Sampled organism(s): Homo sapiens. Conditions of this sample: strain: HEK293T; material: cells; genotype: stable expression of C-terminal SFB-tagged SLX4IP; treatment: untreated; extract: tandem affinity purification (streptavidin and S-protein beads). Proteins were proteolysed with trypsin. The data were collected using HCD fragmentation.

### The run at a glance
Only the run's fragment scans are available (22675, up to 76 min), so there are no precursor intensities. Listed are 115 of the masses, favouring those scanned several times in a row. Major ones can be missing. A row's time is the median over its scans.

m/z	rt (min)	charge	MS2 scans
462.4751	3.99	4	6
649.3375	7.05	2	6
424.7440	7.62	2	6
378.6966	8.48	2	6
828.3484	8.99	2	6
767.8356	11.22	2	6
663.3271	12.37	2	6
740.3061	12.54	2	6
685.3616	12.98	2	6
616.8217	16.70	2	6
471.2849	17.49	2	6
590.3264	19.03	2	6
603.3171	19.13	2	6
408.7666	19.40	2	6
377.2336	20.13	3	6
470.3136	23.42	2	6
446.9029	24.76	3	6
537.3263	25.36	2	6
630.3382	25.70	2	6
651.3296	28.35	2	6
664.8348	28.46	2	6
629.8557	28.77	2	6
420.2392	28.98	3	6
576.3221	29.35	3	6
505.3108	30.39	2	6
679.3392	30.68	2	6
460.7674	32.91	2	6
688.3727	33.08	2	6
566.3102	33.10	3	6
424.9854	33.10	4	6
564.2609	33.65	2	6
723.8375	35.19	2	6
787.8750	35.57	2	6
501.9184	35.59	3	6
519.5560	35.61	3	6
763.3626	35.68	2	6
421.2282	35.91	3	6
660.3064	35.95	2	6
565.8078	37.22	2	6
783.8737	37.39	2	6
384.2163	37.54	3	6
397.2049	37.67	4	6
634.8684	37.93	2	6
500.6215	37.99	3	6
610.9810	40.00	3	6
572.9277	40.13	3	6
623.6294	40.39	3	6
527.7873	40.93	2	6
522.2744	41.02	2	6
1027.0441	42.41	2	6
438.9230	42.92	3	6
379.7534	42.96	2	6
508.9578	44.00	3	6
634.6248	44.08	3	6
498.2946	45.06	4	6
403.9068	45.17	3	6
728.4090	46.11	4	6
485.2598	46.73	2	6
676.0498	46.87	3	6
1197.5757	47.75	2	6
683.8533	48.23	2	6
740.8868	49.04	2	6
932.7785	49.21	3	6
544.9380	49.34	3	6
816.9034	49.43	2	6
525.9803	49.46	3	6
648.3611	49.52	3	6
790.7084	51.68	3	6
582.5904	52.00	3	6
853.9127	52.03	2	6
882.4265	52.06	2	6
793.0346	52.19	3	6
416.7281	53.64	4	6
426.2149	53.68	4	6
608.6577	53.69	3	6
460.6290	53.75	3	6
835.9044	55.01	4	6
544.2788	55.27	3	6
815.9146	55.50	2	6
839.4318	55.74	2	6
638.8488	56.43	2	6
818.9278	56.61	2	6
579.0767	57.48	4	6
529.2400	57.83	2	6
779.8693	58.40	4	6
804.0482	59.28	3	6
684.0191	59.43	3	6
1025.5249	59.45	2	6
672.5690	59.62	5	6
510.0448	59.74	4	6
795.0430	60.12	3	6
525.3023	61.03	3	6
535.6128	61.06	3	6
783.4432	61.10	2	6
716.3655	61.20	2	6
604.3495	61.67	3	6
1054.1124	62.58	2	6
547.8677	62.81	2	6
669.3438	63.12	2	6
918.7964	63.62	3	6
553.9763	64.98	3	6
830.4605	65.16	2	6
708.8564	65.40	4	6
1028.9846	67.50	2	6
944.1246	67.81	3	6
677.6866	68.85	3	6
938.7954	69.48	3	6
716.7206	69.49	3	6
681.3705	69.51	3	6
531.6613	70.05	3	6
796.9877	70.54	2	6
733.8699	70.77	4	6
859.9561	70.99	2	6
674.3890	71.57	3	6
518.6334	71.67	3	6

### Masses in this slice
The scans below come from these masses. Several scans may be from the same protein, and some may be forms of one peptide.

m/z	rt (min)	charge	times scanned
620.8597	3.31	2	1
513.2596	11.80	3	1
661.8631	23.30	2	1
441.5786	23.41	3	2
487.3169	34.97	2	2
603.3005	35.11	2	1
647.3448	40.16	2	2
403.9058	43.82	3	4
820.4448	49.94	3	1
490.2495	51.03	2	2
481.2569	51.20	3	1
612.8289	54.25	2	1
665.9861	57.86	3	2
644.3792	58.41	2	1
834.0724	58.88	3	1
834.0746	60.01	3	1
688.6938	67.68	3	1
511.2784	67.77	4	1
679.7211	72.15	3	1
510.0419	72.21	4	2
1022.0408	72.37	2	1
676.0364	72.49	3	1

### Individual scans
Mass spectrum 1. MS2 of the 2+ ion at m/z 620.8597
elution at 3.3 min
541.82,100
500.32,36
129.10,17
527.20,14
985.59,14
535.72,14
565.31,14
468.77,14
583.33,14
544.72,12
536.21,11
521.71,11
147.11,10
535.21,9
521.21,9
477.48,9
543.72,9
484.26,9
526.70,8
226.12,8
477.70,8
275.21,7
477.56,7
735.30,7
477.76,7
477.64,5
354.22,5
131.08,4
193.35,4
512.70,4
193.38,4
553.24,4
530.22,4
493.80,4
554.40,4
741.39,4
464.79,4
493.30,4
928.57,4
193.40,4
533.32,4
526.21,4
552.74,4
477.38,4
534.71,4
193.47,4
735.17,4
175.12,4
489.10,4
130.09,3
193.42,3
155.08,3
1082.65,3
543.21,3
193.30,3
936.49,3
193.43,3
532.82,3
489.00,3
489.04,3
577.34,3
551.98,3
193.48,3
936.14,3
Fragment assignments: y1 (147.11); y2 (275.21); y4 (500.32); y9 (928.57); y9^2 (464.79); y10 (985.59); y10^2 (493.30); y11 (1082.65); y11^2 (541.82); y12^2 (577.34); b9 (741.39); y1-H2O (129.10); y1-NH3 (130.09); y11-H2O^2 (532.82); a2 (131.08); internal-APG (226.12); internal-PQK (354.22); internal-PGGGSK (484.26); y10^2 13C (493.80); y11-H2O^2 13C (533.32)
Possible sequences:
* SAPGGGSKVPQKK [99%]

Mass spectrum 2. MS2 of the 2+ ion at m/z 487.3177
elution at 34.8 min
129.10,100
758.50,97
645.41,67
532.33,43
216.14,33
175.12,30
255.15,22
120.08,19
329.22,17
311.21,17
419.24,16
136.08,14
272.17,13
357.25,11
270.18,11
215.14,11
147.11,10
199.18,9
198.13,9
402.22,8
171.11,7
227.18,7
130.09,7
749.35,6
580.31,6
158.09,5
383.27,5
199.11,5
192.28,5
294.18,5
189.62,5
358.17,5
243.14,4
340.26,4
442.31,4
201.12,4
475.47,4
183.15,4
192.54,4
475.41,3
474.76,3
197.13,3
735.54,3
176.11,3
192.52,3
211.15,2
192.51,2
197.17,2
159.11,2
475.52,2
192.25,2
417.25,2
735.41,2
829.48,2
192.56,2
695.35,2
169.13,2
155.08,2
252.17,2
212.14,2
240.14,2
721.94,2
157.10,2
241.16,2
Fragment assignments: y1 (175.12); y2 (272.17); y3 (419.24); y4 (532.33); y5 (645.41); y6 (758.50); b2 (216.14); b3 (329.22); b4 (442.31); y1-NH3 (158.09); y2-NH3 (255.15); y3-NH3 (402.22); b2-H2O (198.13); b2-NH3 (199.11); b3-H2O (311.21); internal-LI-CO (199.18); internal-LI (227.18); internal-LIL (340.26); imm(F) (120.08)
Possible sequences:
* SKLILFPR [99%]

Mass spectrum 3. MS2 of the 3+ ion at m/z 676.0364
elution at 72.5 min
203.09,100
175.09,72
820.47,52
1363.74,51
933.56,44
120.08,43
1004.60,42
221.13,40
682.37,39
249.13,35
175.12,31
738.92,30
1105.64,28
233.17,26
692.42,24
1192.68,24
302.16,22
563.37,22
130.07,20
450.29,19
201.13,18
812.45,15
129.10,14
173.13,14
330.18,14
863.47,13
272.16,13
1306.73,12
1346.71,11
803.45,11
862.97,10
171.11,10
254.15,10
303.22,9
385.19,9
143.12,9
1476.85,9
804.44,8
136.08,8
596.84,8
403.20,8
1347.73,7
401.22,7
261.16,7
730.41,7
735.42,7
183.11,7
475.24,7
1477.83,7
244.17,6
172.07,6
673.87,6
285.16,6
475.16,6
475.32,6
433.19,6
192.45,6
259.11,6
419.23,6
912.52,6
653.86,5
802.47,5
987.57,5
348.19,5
Fragment assignments: y1 (175.12); y2 (303.22); y3 (450.29); y4 (563.37); y5 (692.42); y6 (820.47); y7 (933.56); y8 (1004.60); y9 (1105.64); y10 (1192.68); y10^2 (596.84); y11 (1306.73); y11^2 (653.86); y12 (1363.74); y12^2 (682.37); y13^2 (738.92); y14^2 (812.45); y15^2 (862.97); y16^2 (912.52); b2 (203.09); b3 (302.16); b4 (403.20); y6-H2O (802.47); y6-NH3 (803.45); y8-NH3 (987.57); y12-NH3 (1346.71); y12-NH3^2 (673.87); y13-NH3^2 (730.41); b4-H2O (385.19); a2 (175.09); internal-AV-CO (143.12); internal-AV (171.11); internal-GN (172.07); internal-VT-CO (173.13); internal-VT-H2O (183.11); internal-VT (201.13); internal-TF-CO (221.13); internal-FI-CO (233.17); internal-TF (249.13); internal-AVT-H2O (254.15); internal-GNS (259.11); internal-FI (261.16); internal-AVT (272.16); internal-IGN (285.16); internal-VTF-H2O (330.18); internal-VTF (348.19); internal-AVTF (419.23); imm(F) (120.08); y15^2 13C (863.47)
Possible sequences:
* MAVTFIGNSTAIQELFKR [99%]

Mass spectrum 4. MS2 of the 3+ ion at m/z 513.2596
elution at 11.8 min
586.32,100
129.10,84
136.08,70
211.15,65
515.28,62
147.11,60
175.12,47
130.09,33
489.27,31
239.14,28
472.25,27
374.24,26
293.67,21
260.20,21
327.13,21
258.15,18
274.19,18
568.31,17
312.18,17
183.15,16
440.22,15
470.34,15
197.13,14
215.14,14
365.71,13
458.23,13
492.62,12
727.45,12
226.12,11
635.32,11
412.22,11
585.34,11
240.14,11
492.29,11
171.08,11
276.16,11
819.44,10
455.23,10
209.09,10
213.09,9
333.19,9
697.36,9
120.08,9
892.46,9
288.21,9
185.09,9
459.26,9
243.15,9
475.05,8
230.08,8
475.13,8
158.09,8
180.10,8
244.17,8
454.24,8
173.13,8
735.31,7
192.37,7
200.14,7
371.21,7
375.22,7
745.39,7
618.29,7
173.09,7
Fragment assignments: y1 (147.11); y2 (260.20); y3 (374.24); y4 (489.27); y5 (586.32); y5^2 (293.67); b2 (243.15); b3 (371.21); b4 (472.25); b5 (635.32); y1-H2O (129.10); y1-NH3 (130.09); y6-H2O (697.36); b2-NH3 (226.12); b4-H2O (454.24); b5-NH3 (618.29); internal-PN[Deamidated]N (327.13); internal-PN[Deamidated]NL (440.22); imm(Y) (136.08)
Possible sequences:
* NKQTYSTEPN[Deamidated]NLK [75%]
* NKQTYSTEPNN[Deamidated]LK [25%]
Same sequence; the site is what is uncertain.

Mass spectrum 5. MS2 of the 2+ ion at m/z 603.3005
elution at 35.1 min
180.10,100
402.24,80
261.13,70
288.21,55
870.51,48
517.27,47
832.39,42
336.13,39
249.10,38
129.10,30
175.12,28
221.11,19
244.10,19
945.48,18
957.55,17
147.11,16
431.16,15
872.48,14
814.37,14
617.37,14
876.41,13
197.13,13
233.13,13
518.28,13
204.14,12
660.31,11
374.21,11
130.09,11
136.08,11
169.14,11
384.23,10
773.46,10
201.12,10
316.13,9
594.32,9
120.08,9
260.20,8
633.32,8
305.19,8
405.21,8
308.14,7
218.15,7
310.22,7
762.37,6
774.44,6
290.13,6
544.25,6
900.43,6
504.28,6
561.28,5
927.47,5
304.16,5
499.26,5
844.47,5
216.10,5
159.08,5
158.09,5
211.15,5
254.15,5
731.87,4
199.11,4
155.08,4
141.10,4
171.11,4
Fragment assignments: y1 (147.11); y2 (204.14); y3 (305.19); y4 (402.24); y5 (517.27); y7 (832.39); y8 (945.48); b2 (261.13); b3 (374.21); y1-H2O (129.10); y1-NH3 (130.09); y4-H2O (384.23); y5-H2O (499.26); y7-H2O (814.37); y8-H2O (927.47); b2-CH4SO (197.13); b3-CH4SO (310.22); a2 (233.13); internal-PW[Dioxidation]D (431.16); internal-LPW[Dioxidation]D (544.25)
Possible sequences:
* IM[Oxidation]LPW[Dioxidation]DPTGK [90%]

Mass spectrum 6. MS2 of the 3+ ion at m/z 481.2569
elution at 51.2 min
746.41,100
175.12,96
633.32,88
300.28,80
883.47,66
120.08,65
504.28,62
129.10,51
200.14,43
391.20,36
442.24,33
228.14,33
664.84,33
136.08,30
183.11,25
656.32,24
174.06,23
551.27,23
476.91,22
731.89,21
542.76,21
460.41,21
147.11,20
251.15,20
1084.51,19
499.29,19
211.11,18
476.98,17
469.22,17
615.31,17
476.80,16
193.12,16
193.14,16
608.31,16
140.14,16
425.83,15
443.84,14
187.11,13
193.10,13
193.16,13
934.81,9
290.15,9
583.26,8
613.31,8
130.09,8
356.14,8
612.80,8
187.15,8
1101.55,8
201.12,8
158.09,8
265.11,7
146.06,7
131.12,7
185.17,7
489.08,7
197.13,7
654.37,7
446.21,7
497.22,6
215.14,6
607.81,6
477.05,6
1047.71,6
Fragment assignments: y1 (175.12); y2 (290.15); y3 (391.20); y4 (504.28); y5 (633.32); y6 (746.41); y7 (883.47); y7^2 (442.24); y8 (1101.55); y8^2 (551.27); y9^2 (607.81); y10^2 (664.84); b2 (228.14); y1-NH3 (158.09); y5-H2O (615.31); y8-NH3 (1084.51); y8-NH3^2 (542.76); y10-NH3^2 (656.32); b2-NH3 (211.11); a2 (200.14); internal-IT-CO (187.15); internal-IT-H2O (197.13); internal-IT (215.14); internal-HL (251.15); internal-W[Dioxidation]H (356.14); internal-NLW[Dioxidation] (446.21); internal-LW[Dioxidation]H (469.22); internal-NLW[Dioxidation]H (583.26)
Possible sequences:
* INLW[Dioxidation]HLEITDR [90%]

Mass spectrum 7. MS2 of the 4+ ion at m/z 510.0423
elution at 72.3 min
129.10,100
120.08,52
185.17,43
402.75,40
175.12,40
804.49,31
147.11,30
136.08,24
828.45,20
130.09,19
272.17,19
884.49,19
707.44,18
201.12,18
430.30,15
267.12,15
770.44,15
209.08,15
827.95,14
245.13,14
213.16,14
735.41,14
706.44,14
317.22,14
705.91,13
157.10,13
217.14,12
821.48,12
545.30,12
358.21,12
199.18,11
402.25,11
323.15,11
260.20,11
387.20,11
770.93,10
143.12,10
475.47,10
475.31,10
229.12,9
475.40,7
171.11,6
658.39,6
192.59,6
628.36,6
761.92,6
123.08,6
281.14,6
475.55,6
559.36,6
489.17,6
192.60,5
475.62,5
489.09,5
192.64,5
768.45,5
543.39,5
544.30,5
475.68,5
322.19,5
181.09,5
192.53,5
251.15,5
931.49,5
Fragment assignments: y1 (147.11); y2 (260.20); y3 (317.22); y4 (430.30); y5 (543.39); y7 (821.48); y12^2 (705.91); y13^2 (770.44); y14^2 (827.95); y15^2 (884.49); b2 (171.11); y1-H2O (129.10); y1-NH3 (130.09); y13-NH3^2 (761.92); a2 (143.12); imm(Y) (136.08); y14^2 13C (828.45)
Possible sequences:
* IGVLDEGKM[Dioxidation]KLDYILGLK [85%]

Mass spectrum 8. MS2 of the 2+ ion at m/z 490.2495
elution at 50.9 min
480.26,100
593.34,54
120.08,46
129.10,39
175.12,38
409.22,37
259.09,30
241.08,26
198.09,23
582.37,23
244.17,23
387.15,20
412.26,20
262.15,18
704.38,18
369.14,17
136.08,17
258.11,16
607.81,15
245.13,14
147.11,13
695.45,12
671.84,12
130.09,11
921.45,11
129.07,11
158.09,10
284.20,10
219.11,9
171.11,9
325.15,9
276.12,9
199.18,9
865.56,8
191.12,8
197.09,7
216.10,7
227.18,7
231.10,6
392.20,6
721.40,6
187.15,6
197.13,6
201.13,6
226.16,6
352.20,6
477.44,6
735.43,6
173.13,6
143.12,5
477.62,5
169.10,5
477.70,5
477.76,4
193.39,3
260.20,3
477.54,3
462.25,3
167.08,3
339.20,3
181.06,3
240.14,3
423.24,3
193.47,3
Fragment assignments: y1 (175.12); y2 (262.15); y5 (593.34); y6 (721.40); b2 (259.09); b3 (387.15); y1-NH3 (158.09); y2-NH3 (245.13); y6-NH3 (704.38); y6-H2O^2 (352.20); b2-H2O (241.08); b3-H2O (369.14); a2 (231.10); imm(F) (120.08)
Possible sequences:
* EEQAFLSR [80%]
* EEQALFSR [10%]
These differ by one swap of neighbours.
Likely also present: LGLLGLPAPK, charge 2, m/z 489.82; its peaks: y1 (147.11); b2 (171.11); y2 (244.17); b3 (284.20); y4 (412.26); y6 (582.37); y7 (695.45); y9 (865.56)

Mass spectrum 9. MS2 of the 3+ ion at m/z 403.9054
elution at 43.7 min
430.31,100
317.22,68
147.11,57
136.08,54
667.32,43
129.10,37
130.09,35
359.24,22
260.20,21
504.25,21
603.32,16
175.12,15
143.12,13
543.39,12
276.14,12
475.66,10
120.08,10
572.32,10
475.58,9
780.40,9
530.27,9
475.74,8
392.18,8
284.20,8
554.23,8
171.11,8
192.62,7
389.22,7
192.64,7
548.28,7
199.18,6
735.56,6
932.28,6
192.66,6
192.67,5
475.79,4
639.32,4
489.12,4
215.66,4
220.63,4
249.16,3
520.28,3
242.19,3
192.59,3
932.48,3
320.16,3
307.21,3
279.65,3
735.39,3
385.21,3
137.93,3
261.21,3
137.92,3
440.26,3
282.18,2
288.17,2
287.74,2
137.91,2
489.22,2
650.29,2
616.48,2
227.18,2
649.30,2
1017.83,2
Against scan 7, the neutral mass is about 827.45 Da lighter. The peaks in common include that scan's y1, y2, y3, y4 and y5.
Fragment assignments: y1 (147.11); y2 (260.20); y3 (317.22); y4 (430.31); y4^2 (215.66); y5 (543.39); b2 (276.14); b3 (389.22); b4 (504.25); b5 (667.32); b6 (780.40); y1-H2O (129.10); y1-NH3 (130.09); y2-H2O (242.19); b4-CH4SO (440.26); b5-CH4SO (603.32); b5-NH3 (650.29); a5 (639.32); internal-LG-CO (143.12); internal-LG (171.11); internal-IL-CO (199.18); internal-IL (227.18); internal-ILG (284.20); internal-LDY (392.18); internal-KLDY (520.28); imm(Y) (136.08)
Possible sequences:
* M[Oxidation]KLDYILGLK [99%]

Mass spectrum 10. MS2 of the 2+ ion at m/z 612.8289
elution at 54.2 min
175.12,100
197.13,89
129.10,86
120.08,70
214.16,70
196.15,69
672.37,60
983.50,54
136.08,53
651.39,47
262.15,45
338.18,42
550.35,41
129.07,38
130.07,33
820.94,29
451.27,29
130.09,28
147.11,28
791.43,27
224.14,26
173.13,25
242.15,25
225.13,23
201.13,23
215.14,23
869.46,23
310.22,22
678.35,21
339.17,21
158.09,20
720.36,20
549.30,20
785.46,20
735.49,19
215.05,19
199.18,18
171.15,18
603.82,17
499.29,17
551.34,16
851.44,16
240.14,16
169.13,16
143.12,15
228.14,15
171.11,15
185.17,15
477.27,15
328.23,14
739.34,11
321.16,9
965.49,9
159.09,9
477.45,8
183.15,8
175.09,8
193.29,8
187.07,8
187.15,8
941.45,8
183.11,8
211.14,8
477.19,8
Fragment assignments: y1 (175.12); y2 (338.18); y3 (451.27); y4 (550.35); y5 (651.39); y6 (869.46); y7 (983.50); b2 (242.15); y1-NH3 (158.09); y2-NH3 (321.16); y6-H2O (851.44); y7-H2O (965.49); b2-H2O (224.14); b2-NH3 (225.13); b3-NH3 (339.17); a2 (214.16); precursor-H2O^2 (603.82); imm(Y) (136.08); imm(W) (159.09)
Possible sequences:
* QINW[Dioxidation]TVLYR [90%]

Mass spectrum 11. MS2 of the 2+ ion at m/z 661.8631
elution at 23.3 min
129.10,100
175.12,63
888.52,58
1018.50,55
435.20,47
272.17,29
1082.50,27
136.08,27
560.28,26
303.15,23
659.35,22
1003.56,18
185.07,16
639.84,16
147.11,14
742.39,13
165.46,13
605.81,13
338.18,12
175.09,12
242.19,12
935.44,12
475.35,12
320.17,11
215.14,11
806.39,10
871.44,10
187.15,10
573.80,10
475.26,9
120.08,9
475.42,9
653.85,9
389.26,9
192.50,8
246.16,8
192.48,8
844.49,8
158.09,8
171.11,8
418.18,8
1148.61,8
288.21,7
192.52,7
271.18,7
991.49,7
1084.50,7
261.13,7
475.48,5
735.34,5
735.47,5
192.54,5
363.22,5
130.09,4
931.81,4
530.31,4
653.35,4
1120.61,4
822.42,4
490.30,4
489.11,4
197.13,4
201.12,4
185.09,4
Fragment assignments: y1 (175.12); y2 (288.21); y3 (389.26); y4 (490.30); y8 (888.52); y9 (1003.56); b2 (320.17); b3 (435.20); b10 (1148.61); y1-NH3 (158.09); y2-NH3 (271.18); b2-NH3 (303.15); b3-NH3 (418.18); a10 (1120.61); precursor-NH3^2 (653.35); imm(Y) (136.08)
Possible sequences:
* YRDPTTVTTLR [99%]
Likely also present: IKFEM[Oxidation]EQNLR, charge 2, m/z 662.34; its peaks: b2 (242.19); y4 (530.31); y5 (659.35); y6 (806.39); y8 (1082.50)

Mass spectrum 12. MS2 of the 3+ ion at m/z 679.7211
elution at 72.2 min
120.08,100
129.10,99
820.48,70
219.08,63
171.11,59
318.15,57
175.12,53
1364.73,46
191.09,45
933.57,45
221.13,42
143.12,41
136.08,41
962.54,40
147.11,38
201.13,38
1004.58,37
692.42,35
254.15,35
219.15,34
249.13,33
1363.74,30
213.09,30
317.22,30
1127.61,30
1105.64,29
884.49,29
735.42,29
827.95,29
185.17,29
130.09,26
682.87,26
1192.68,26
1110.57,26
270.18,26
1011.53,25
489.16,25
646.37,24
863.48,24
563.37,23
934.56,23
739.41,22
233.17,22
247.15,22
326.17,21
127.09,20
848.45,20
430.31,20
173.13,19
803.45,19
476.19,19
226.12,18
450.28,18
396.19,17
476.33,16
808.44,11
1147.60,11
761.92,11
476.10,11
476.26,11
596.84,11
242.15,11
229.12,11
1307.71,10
Fragment assignments: y1 (147.11); y3 (317.22); y4 (430.31); y8 (934.56); y14^2 (827.95); y15^2 (884.49); b2 (171.11); b3 (270.18); y1-H2O (129.10); y1-NH3 (130.09); y13-NH3^2 (761.92); a2 (143.12); imm(Y) (136.08)
Possible sequences:
* IGVLDEGKM[Dioxidation]KLDYILGLK [35%]

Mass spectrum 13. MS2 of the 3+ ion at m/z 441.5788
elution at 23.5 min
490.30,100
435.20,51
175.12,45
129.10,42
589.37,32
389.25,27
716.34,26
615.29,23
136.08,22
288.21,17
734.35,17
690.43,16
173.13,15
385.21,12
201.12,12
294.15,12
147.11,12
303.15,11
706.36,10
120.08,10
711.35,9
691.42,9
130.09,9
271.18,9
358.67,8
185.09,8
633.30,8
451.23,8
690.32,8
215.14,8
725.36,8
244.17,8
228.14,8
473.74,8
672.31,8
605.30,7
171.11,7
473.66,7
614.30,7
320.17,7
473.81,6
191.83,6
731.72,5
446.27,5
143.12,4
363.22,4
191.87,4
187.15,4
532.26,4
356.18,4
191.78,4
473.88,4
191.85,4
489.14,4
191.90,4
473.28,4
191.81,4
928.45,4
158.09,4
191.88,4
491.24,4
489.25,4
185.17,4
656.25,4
Same neutral mass as scan 11, in a different charge state and at about the same time. The peaks in common include scan 11's b2, b3, y1, y2, y3 and y4.
Fragment assignments: y1 (175.12); y2 (288.21); y3 (389.25); y4 (490.30); y5 (589.37); b2 (320.17); b3 (435.20); b4 (532.26); b5 (633.30); b6 (734.35); y1-NH3 (158.09); y2-NH3 (271.18); y4-NH3 (473.28); b2-NH3 (303.15); b5-H2O (615.29); b6-H2O (716.34); b6-H2O^2 (358.67); a6 (706.36); internal-TV-CO (173.13); internal-TL-CO (187.15); internal-TV (201.12); internal-TL (215.14); imm(Y) (136.08)
Possible sequences:
* YRDPTTVTTLR [99%]

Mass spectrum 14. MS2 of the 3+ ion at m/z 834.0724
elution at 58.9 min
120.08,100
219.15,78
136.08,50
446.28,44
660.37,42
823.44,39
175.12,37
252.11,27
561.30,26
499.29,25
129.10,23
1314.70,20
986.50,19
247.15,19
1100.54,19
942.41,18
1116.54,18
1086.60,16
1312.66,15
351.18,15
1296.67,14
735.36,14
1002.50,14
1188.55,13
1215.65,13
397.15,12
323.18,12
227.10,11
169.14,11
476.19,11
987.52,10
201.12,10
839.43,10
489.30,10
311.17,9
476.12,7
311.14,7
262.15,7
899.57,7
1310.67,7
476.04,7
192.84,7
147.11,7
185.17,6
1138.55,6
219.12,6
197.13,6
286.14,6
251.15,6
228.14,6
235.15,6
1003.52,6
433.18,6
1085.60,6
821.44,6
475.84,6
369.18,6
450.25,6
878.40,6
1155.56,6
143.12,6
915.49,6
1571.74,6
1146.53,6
Fragment assignments: y1 (175.12); y4 (446.28); y5 (561.30); y6 (660.37); y7 (823.44); y8 (986.50); y9 (1100.54); y11 (1312.66); y14 (1571.74); b2 (247.15); b11 (1188.55); a2 (219.15); internal-IH (251.15); internal-DGL (286.14); internal-HSGD (397.15); internal-DGLM[Oxidation] (433.18); imm(F) (120.08); imm(Y) (136.08)
Possible sequences:
* FVDGLM[Oxidation]IHSGDP[Oxidation]VNYYVDTAVR [30%]
* FVDGLMIH[Oxidation]SGDP[Oxidation]VNYYVDTAVR [5%]
Same sequence; the site is what is uncertain.

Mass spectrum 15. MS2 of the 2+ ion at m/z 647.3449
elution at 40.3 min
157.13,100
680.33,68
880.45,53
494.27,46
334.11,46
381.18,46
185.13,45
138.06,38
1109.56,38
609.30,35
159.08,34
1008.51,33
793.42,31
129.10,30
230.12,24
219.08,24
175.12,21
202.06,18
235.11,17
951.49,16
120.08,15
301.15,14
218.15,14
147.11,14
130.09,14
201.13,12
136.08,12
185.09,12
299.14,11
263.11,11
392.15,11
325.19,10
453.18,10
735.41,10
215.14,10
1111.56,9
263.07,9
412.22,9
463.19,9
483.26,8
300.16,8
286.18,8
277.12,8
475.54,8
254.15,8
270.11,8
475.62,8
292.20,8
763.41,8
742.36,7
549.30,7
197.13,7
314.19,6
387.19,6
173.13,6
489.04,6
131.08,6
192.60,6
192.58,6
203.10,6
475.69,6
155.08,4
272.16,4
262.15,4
Fragment assignments: y1 (147.11); y2 (218.15); y3 (381.18); y4 (494.27); y5 (609.30); y6 (680.33); y7 (793.42); y8 (880.45); y9 (951.49); y10 (1008.51); y11 (1109.56); b2 (185.13); b3 (286.18); y1-H2O (129.10); y1-NH3 (130.09); y2-NH3 (201.13); b4-H2O (325.19); b6-H2O (483.26); a2 (157.13); internal-TG-CO (131.08); internal-TG (159.08); internal-IT-H2O (197.13); internal-IT (215.14); internal-TGA (230.12); internal-ITG-H2O (254.15); internal-ITG (272.16); internal-IM[Dioxidation] (277.12); internal-LAD (300.16); internal-SLAD (387.19); internal-DIM[Dioxidation] (392.15); internal-ADIM[Dioxidation] (463.19)
Possible sequences:
* AITGASLADIM[Dioxidation]AK [90%]

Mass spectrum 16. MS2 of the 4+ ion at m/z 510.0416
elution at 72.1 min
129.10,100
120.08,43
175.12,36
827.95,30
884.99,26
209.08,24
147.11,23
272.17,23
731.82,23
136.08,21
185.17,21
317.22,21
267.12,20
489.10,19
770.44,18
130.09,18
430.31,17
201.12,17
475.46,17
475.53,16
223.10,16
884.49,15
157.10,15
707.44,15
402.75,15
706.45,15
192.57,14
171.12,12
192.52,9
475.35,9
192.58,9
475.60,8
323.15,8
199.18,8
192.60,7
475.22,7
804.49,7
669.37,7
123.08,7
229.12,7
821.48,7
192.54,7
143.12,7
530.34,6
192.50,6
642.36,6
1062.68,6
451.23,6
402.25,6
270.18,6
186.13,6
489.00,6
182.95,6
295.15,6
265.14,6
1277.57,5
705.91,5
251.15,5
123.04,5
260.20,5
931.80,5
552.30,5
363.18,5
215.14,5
The same precursor as scan 7 and at about the same time. The peaks in common include that scan's y2, y3, y4, y7, y12^2, y13^2, y14^2 and y15^2.
Fragment assignments: y1 (147.11); y2 (260.20); y3 (317.22); y4 (430.31); y6 (706.45); y7 (821.48); y12^2 (705.91); y13^2 (770.44); y14^2 (827.95); y15^2 (884.49); b2 (171.12); b3 (270.18); b10^2 (552.30); y1-H2O (129.10); y1-NH3 (130.09); y7-H2O^2 (402.25); a2 (143.12); imm(Y) (136.08); y15^2 13C (884.99)
Possible sequences:
* IGVLDEGKM[Dioxidation]KLDYILGLK [85%]

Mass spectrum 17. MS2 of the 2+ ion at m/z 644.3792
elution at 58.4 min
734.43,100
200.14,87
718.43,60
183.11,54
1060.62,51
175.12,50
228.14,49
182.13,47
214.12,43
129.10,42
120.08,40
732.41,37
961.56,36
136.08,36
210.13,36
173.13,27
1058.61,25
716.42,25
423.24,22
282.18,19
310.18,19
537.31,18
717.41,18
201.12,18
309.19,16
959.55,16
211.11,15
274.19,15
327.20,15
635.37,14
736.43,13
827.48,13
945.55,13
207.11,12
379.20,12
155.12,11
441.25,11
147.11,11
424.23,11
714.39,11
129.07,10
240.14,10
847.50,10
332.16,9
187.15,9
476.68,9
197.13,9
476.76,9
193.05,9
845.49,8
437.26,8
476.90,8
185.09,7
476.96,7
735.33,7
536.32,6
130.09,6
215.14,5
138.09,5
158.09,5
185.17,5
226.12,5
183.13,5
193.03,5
Fragment assignments: y1 (175.12); y2 (274.19); y6 (734.43); y7 (847.50); y8 (961.56); y9 (1060.62); b2 (228.14); b3 (327.20); b4 (441.25); y1-NH3 (158.09); y6-H2O (716.42); b2-H2O (210.13); b2-NH3 (211.11); b3-H2O (309.19); b3-NH3 (310.18); b4-H2O (423.24); b4-NH3 (424.23); b5-H2O (536.32); b5-NH3 (537.31); a2 (200.14); precursor-H2O^2 (635.37); internal-VN (214.12); imm(F) (120.08)
Possible sequences:
* QVVNIP[Oxidation]SFIVR [70%]

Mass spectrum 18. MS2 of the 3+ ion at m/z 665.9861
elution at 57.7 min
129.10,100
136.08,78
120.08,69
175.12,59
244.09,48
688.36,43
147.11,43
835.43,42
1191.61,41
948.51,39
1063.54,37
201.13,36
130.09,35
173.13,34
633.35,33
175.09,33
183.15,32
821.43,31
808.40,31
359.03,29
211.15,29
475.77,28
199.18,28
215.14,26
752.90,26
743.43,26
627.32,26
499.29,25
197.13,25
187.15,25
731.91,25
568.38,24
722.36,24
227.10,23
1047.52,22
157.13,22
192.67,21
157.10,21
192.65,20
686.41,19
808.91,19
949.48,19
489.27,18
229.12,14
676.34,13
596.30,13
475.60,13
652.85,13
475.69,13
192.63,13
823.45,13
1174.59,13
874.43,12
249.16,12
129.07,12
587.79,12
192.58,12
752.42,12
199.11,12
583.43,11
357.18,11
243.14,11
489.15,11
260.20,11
Fragment assignments: y1 (147.11); y5 (835.43); y6 (948.51); y7 (1063.54); y8 (1191.61); y8^2 (596.30); y9^2 (652.85); y10^2 (688.36); y11^2 (752.90); y13^2 (874.43); y1-H2O (129.10); y1-NH3 (130.09); y8-NH3 (1174.59); y8-NH3^2 (587.79); y12-NH3^2 (808.40); internal-IQD (357.18)
Possible sequences:
* M[Oxidation]TDQEAIQDLW[Dioxidation]QWRK [45%]
* M[Oxidation]TDQEAIQDLWQW[Dioxidation]RK [40%]
Same sequence; the site is what is uncertain.

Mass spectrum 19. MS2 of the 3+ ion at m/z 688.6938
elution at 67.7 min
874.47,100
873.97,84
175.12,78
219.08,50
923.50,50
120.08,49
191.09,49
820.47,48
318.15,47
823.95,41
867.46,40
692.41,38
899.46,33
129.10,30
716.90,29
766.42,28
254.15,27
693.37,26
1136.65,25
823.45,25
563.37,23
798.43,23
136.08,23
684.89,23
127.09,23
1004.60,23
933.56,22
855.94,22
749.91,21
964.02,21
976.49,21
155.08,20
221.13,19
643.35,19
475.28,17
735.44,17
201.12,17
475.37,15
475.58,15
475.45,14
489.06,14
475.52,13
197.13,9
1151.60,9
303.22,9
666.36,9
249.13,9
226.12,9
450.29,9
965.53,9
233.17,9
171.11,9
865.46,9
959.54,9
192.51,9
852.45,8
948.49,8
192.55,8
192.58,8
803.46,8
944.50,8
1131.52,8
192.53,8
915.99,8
Fragment assignments: no ion series assigned
Possible sequences: not identified

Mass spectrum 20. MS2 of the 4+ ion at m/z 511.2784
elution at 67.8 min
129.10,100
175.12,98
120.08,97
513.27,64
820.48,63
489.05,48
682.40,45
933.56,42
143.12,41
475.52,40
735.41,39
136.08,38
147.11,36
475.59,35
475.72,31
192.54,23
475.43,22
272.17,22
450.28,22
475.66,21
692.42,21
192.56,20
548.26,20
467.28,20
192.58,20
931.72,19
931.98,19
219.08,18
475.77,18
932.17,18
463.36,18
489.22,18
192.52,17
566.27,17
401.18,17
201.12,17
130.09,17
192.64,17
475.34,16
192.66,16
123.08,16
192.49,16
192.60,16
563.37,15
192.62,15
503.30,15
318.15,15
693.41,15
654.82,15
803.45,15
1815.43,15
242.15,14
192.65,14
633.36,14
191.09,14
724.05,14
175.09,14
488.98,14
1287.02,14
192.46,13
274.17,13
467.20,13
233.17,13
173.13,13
Relative to scan 3, this peptide measures about 16.00 Da heavier. The peaks in common include scan 3's y1, y3, y4, y5, y6 and y7. Shifted by that mass: scan 3's b2 to 219.08, b3 to 318.15.
Fragment assignments: y1 (175.12); y3 (450.28); y4 (563.37); y5 (692.42); y6 (820.48); y7 (933.56); y7^2 (467.28); b2 (219.08); b3 (318.15); b5 (566.27); y6-NH3 (803.45); b4-H2O (401.18); b5-H2O (548.26); a2 (191.09); imm(F) (120.08)
Possible sequences:
* M[Oxidation]AVTFIGNSTAIQELFKR [99%]

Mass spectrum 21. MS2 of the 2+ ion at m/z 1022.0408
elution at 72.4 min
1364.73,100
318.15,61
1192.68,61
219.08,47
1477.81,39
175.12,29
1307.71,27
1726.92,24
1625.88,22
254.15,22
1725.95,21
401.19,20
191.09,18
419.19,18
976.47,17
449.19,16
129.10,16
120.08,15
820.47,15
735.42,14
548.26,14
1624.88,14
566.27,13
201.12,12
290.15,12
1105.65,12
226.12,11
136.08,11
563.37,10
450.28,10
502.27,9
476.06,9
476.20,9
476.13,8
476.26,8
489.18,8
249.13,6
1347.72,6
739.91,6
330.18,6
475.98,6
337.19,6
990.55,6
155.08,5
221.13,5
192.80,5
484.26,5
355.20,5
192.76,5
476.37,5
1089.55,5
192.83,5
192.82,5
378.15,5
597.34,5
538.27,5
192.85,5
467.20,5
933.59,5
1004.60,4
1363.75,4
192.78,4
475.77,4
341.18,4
Against scan 20, this peptide measures about 0.98 Da heavier. Recurring here: that scan's b2, b3, b5, y1, y3, y4 and y6.
Fragment assignments: y1 (175.12); y3 (450.28); y4 (563.37); y6 (820.47); y8 (1004.60); y9 (1105.65); y10 (1192.68); y11 (1307.71); y12 (1364.73); y13 (1477.81); y14 (1624.88); y15 (1725.95); b2 (219.08); b3 (318.15); b5 (566.27); b2-CH4SO (155.08); b3-CH4SO (254.15); b4-CH4SO (355.20); b4-H2O (401.19); b5-CH4SO (502.27); b5-H2O (548.26); a2 (191.09); a3 (290.15); a5 (538.27); internal-VT (201.12); internal-TF-CO (221.13); internal-TF (249.13); imm(F) (120.08); y14 13C (1625.88)
Possible sequences:
* M[Oxidation]AVTFIGN[Deamidated]STAIQELFKR [99%]

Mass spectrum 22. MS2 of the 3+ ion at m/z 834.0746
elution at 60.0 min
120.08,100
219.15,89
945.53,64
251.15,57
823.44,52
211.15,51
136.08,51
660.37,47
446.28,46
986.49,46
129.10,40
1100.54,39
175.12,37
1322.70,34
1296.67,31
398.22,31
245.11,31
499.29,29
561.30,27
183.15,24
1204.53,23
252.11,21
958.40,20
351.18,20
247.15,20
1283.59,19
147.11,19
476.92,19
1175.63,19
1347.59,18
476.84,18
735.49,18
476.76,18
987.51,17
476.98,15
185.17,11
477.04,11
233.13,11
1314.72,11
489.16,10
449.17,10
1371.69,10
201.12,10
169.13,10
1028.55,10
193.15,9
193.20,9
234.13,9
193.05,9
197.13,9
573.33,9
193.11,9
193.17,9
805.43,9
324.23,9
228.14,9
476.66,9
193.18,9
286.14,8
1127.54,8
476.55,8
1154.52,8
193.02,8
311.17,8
Fragment assignments: no ion series assigned
Possible sequences: unassigned

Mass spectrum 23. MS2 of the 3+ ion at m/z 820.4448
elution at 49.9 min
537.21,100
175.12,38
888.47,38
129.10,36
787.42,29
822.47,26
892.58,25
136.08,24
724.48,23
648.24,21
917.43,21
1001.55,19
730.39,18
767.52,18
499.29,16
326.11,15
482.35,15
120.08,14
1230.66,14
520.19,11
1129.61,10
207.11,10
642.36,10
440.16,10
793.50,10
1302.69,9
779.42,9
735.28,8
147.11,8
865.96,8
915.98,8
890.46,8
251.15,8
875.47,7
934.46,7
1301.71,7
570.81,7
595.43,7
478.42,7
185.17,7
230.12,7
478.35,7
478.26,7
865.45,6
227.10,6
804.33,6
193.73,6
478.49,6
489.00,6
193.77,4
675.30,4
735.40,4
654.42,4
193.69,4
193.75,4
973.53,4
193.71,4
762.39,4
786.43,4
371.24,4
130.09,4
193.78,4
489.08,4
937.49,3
Fragment assignments: y1 (175.12); y3 (371.24); y6 (730.39); y7 (787.42); y8 (888.47); y9 (1001.55); y10 (1129.61); y11 (1230.66); y12 (1301.71); b7 (675.30); b8 (804.33); b9 (917.43); b17^2 (865.45); b11-H2O^2 (570.81)
Possible sequences:
* KGDSSAEELKLATQLTGP[Oxidation]VM[Oxidation]PVR [70%]

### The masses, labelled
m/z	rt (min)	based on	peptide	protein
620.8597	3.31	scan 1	SAPGGGSKVPQKK	NPM1
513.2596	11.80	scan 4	NKQTYSTEPN[Deamidated]NLK (site uncertain)	RPL28
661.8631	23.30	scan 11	YRDPTTVTTLR	PPP2R2A
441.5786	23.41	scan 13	YRDPTTVTTLR	PPP2R2A
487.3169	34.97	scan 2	SKLILFPR	RPL13
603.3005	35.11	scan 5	IM[Oxidation]LPW[Dioxidation]DPTGK	RPS3
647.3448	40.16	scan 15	AITGASLADIM[Dioxidation]AK	RPL24
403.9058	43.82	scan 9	M[Oxidation]KLDYILGLK	RPS9
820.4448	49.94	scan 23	KGDSSAEELKLATQLTGP[Oxidation]VM[Oxidation]PVR (uncertain)	RPL13, if the peptide is right
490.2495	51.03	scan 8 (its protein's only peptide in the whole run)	EEQAFLSR (uncertain)	PER1 (or a close relative), if the peptide is right (rests on one peptide)
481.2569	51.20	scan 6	INLW[Dioxidation]HLEITDR	PPP2R2A (or a close relative)
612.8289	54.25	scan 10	QINW[Dioxidation]TVLYR	RPL24
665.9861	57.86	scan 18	M[Oxidation]TDQEAIQDLW[Dioxidation]QWRK (site uncertain)	NPM1
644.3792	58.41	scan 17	QVVNIP[Oxidation]SFIVR (uncertain)	RPS9, if the peptide is right
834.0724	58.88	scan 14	FVDGLM[Oxidation]IHSGDP[Oxidation]VNYYVDTAVR (only a guess)	RPS3, if the peptide is right
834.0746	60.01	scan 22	unlabelled	-
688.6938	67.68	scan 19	unlabelled	-
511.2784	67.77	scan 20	M[Oxidation]AVTFIGNSTAIQELFKR	TUBB
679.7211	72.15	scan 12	IGVLDEGKM[Dioxidation]KLDYILGLK (only a guess)	RPS9, if the peptide is right
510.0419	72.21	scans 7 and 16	IGVLDEGKM[Dioxidation]KLDYILGLK	RPS9
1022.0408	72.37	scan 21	M[Oxidation]AVTFIGN[Deamidated]STAIQELFKR	TUBB
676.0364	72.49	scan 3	MAVTFIGNSTAIQELFKR	TUBB

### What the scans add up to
- Scans 1 and 18: 2 peptides of Nucleophosmin (NPM1, P06748). These scans cover residues 143-155 and 278-292 of its 294 residues.
- Scans 6, 11 and 13: 2 peptides of Serine/threonine-protein phosphatase 2A 55 kDa regulatory subunit B alpha isoform (PPP2R2A, P63151). These scans cover residues 143-153 and 200-210 of its 447 residues. 1 of the peptides could also come from a close relative.
- Scans 7, 9 and 16: 2 peptides of Small ribosomal subunit protein uS4 (RPS9, P46781). These scans cover residues 84-101 of its 194 residues. Scans 12 and 17 may belong here too.
- Scans 10 and 15: 2 peptides of Large ribosomal subunit protein eL24 (RPL24, P83731). These scans cover residues 48-56 and 81-93 of its 157 residues.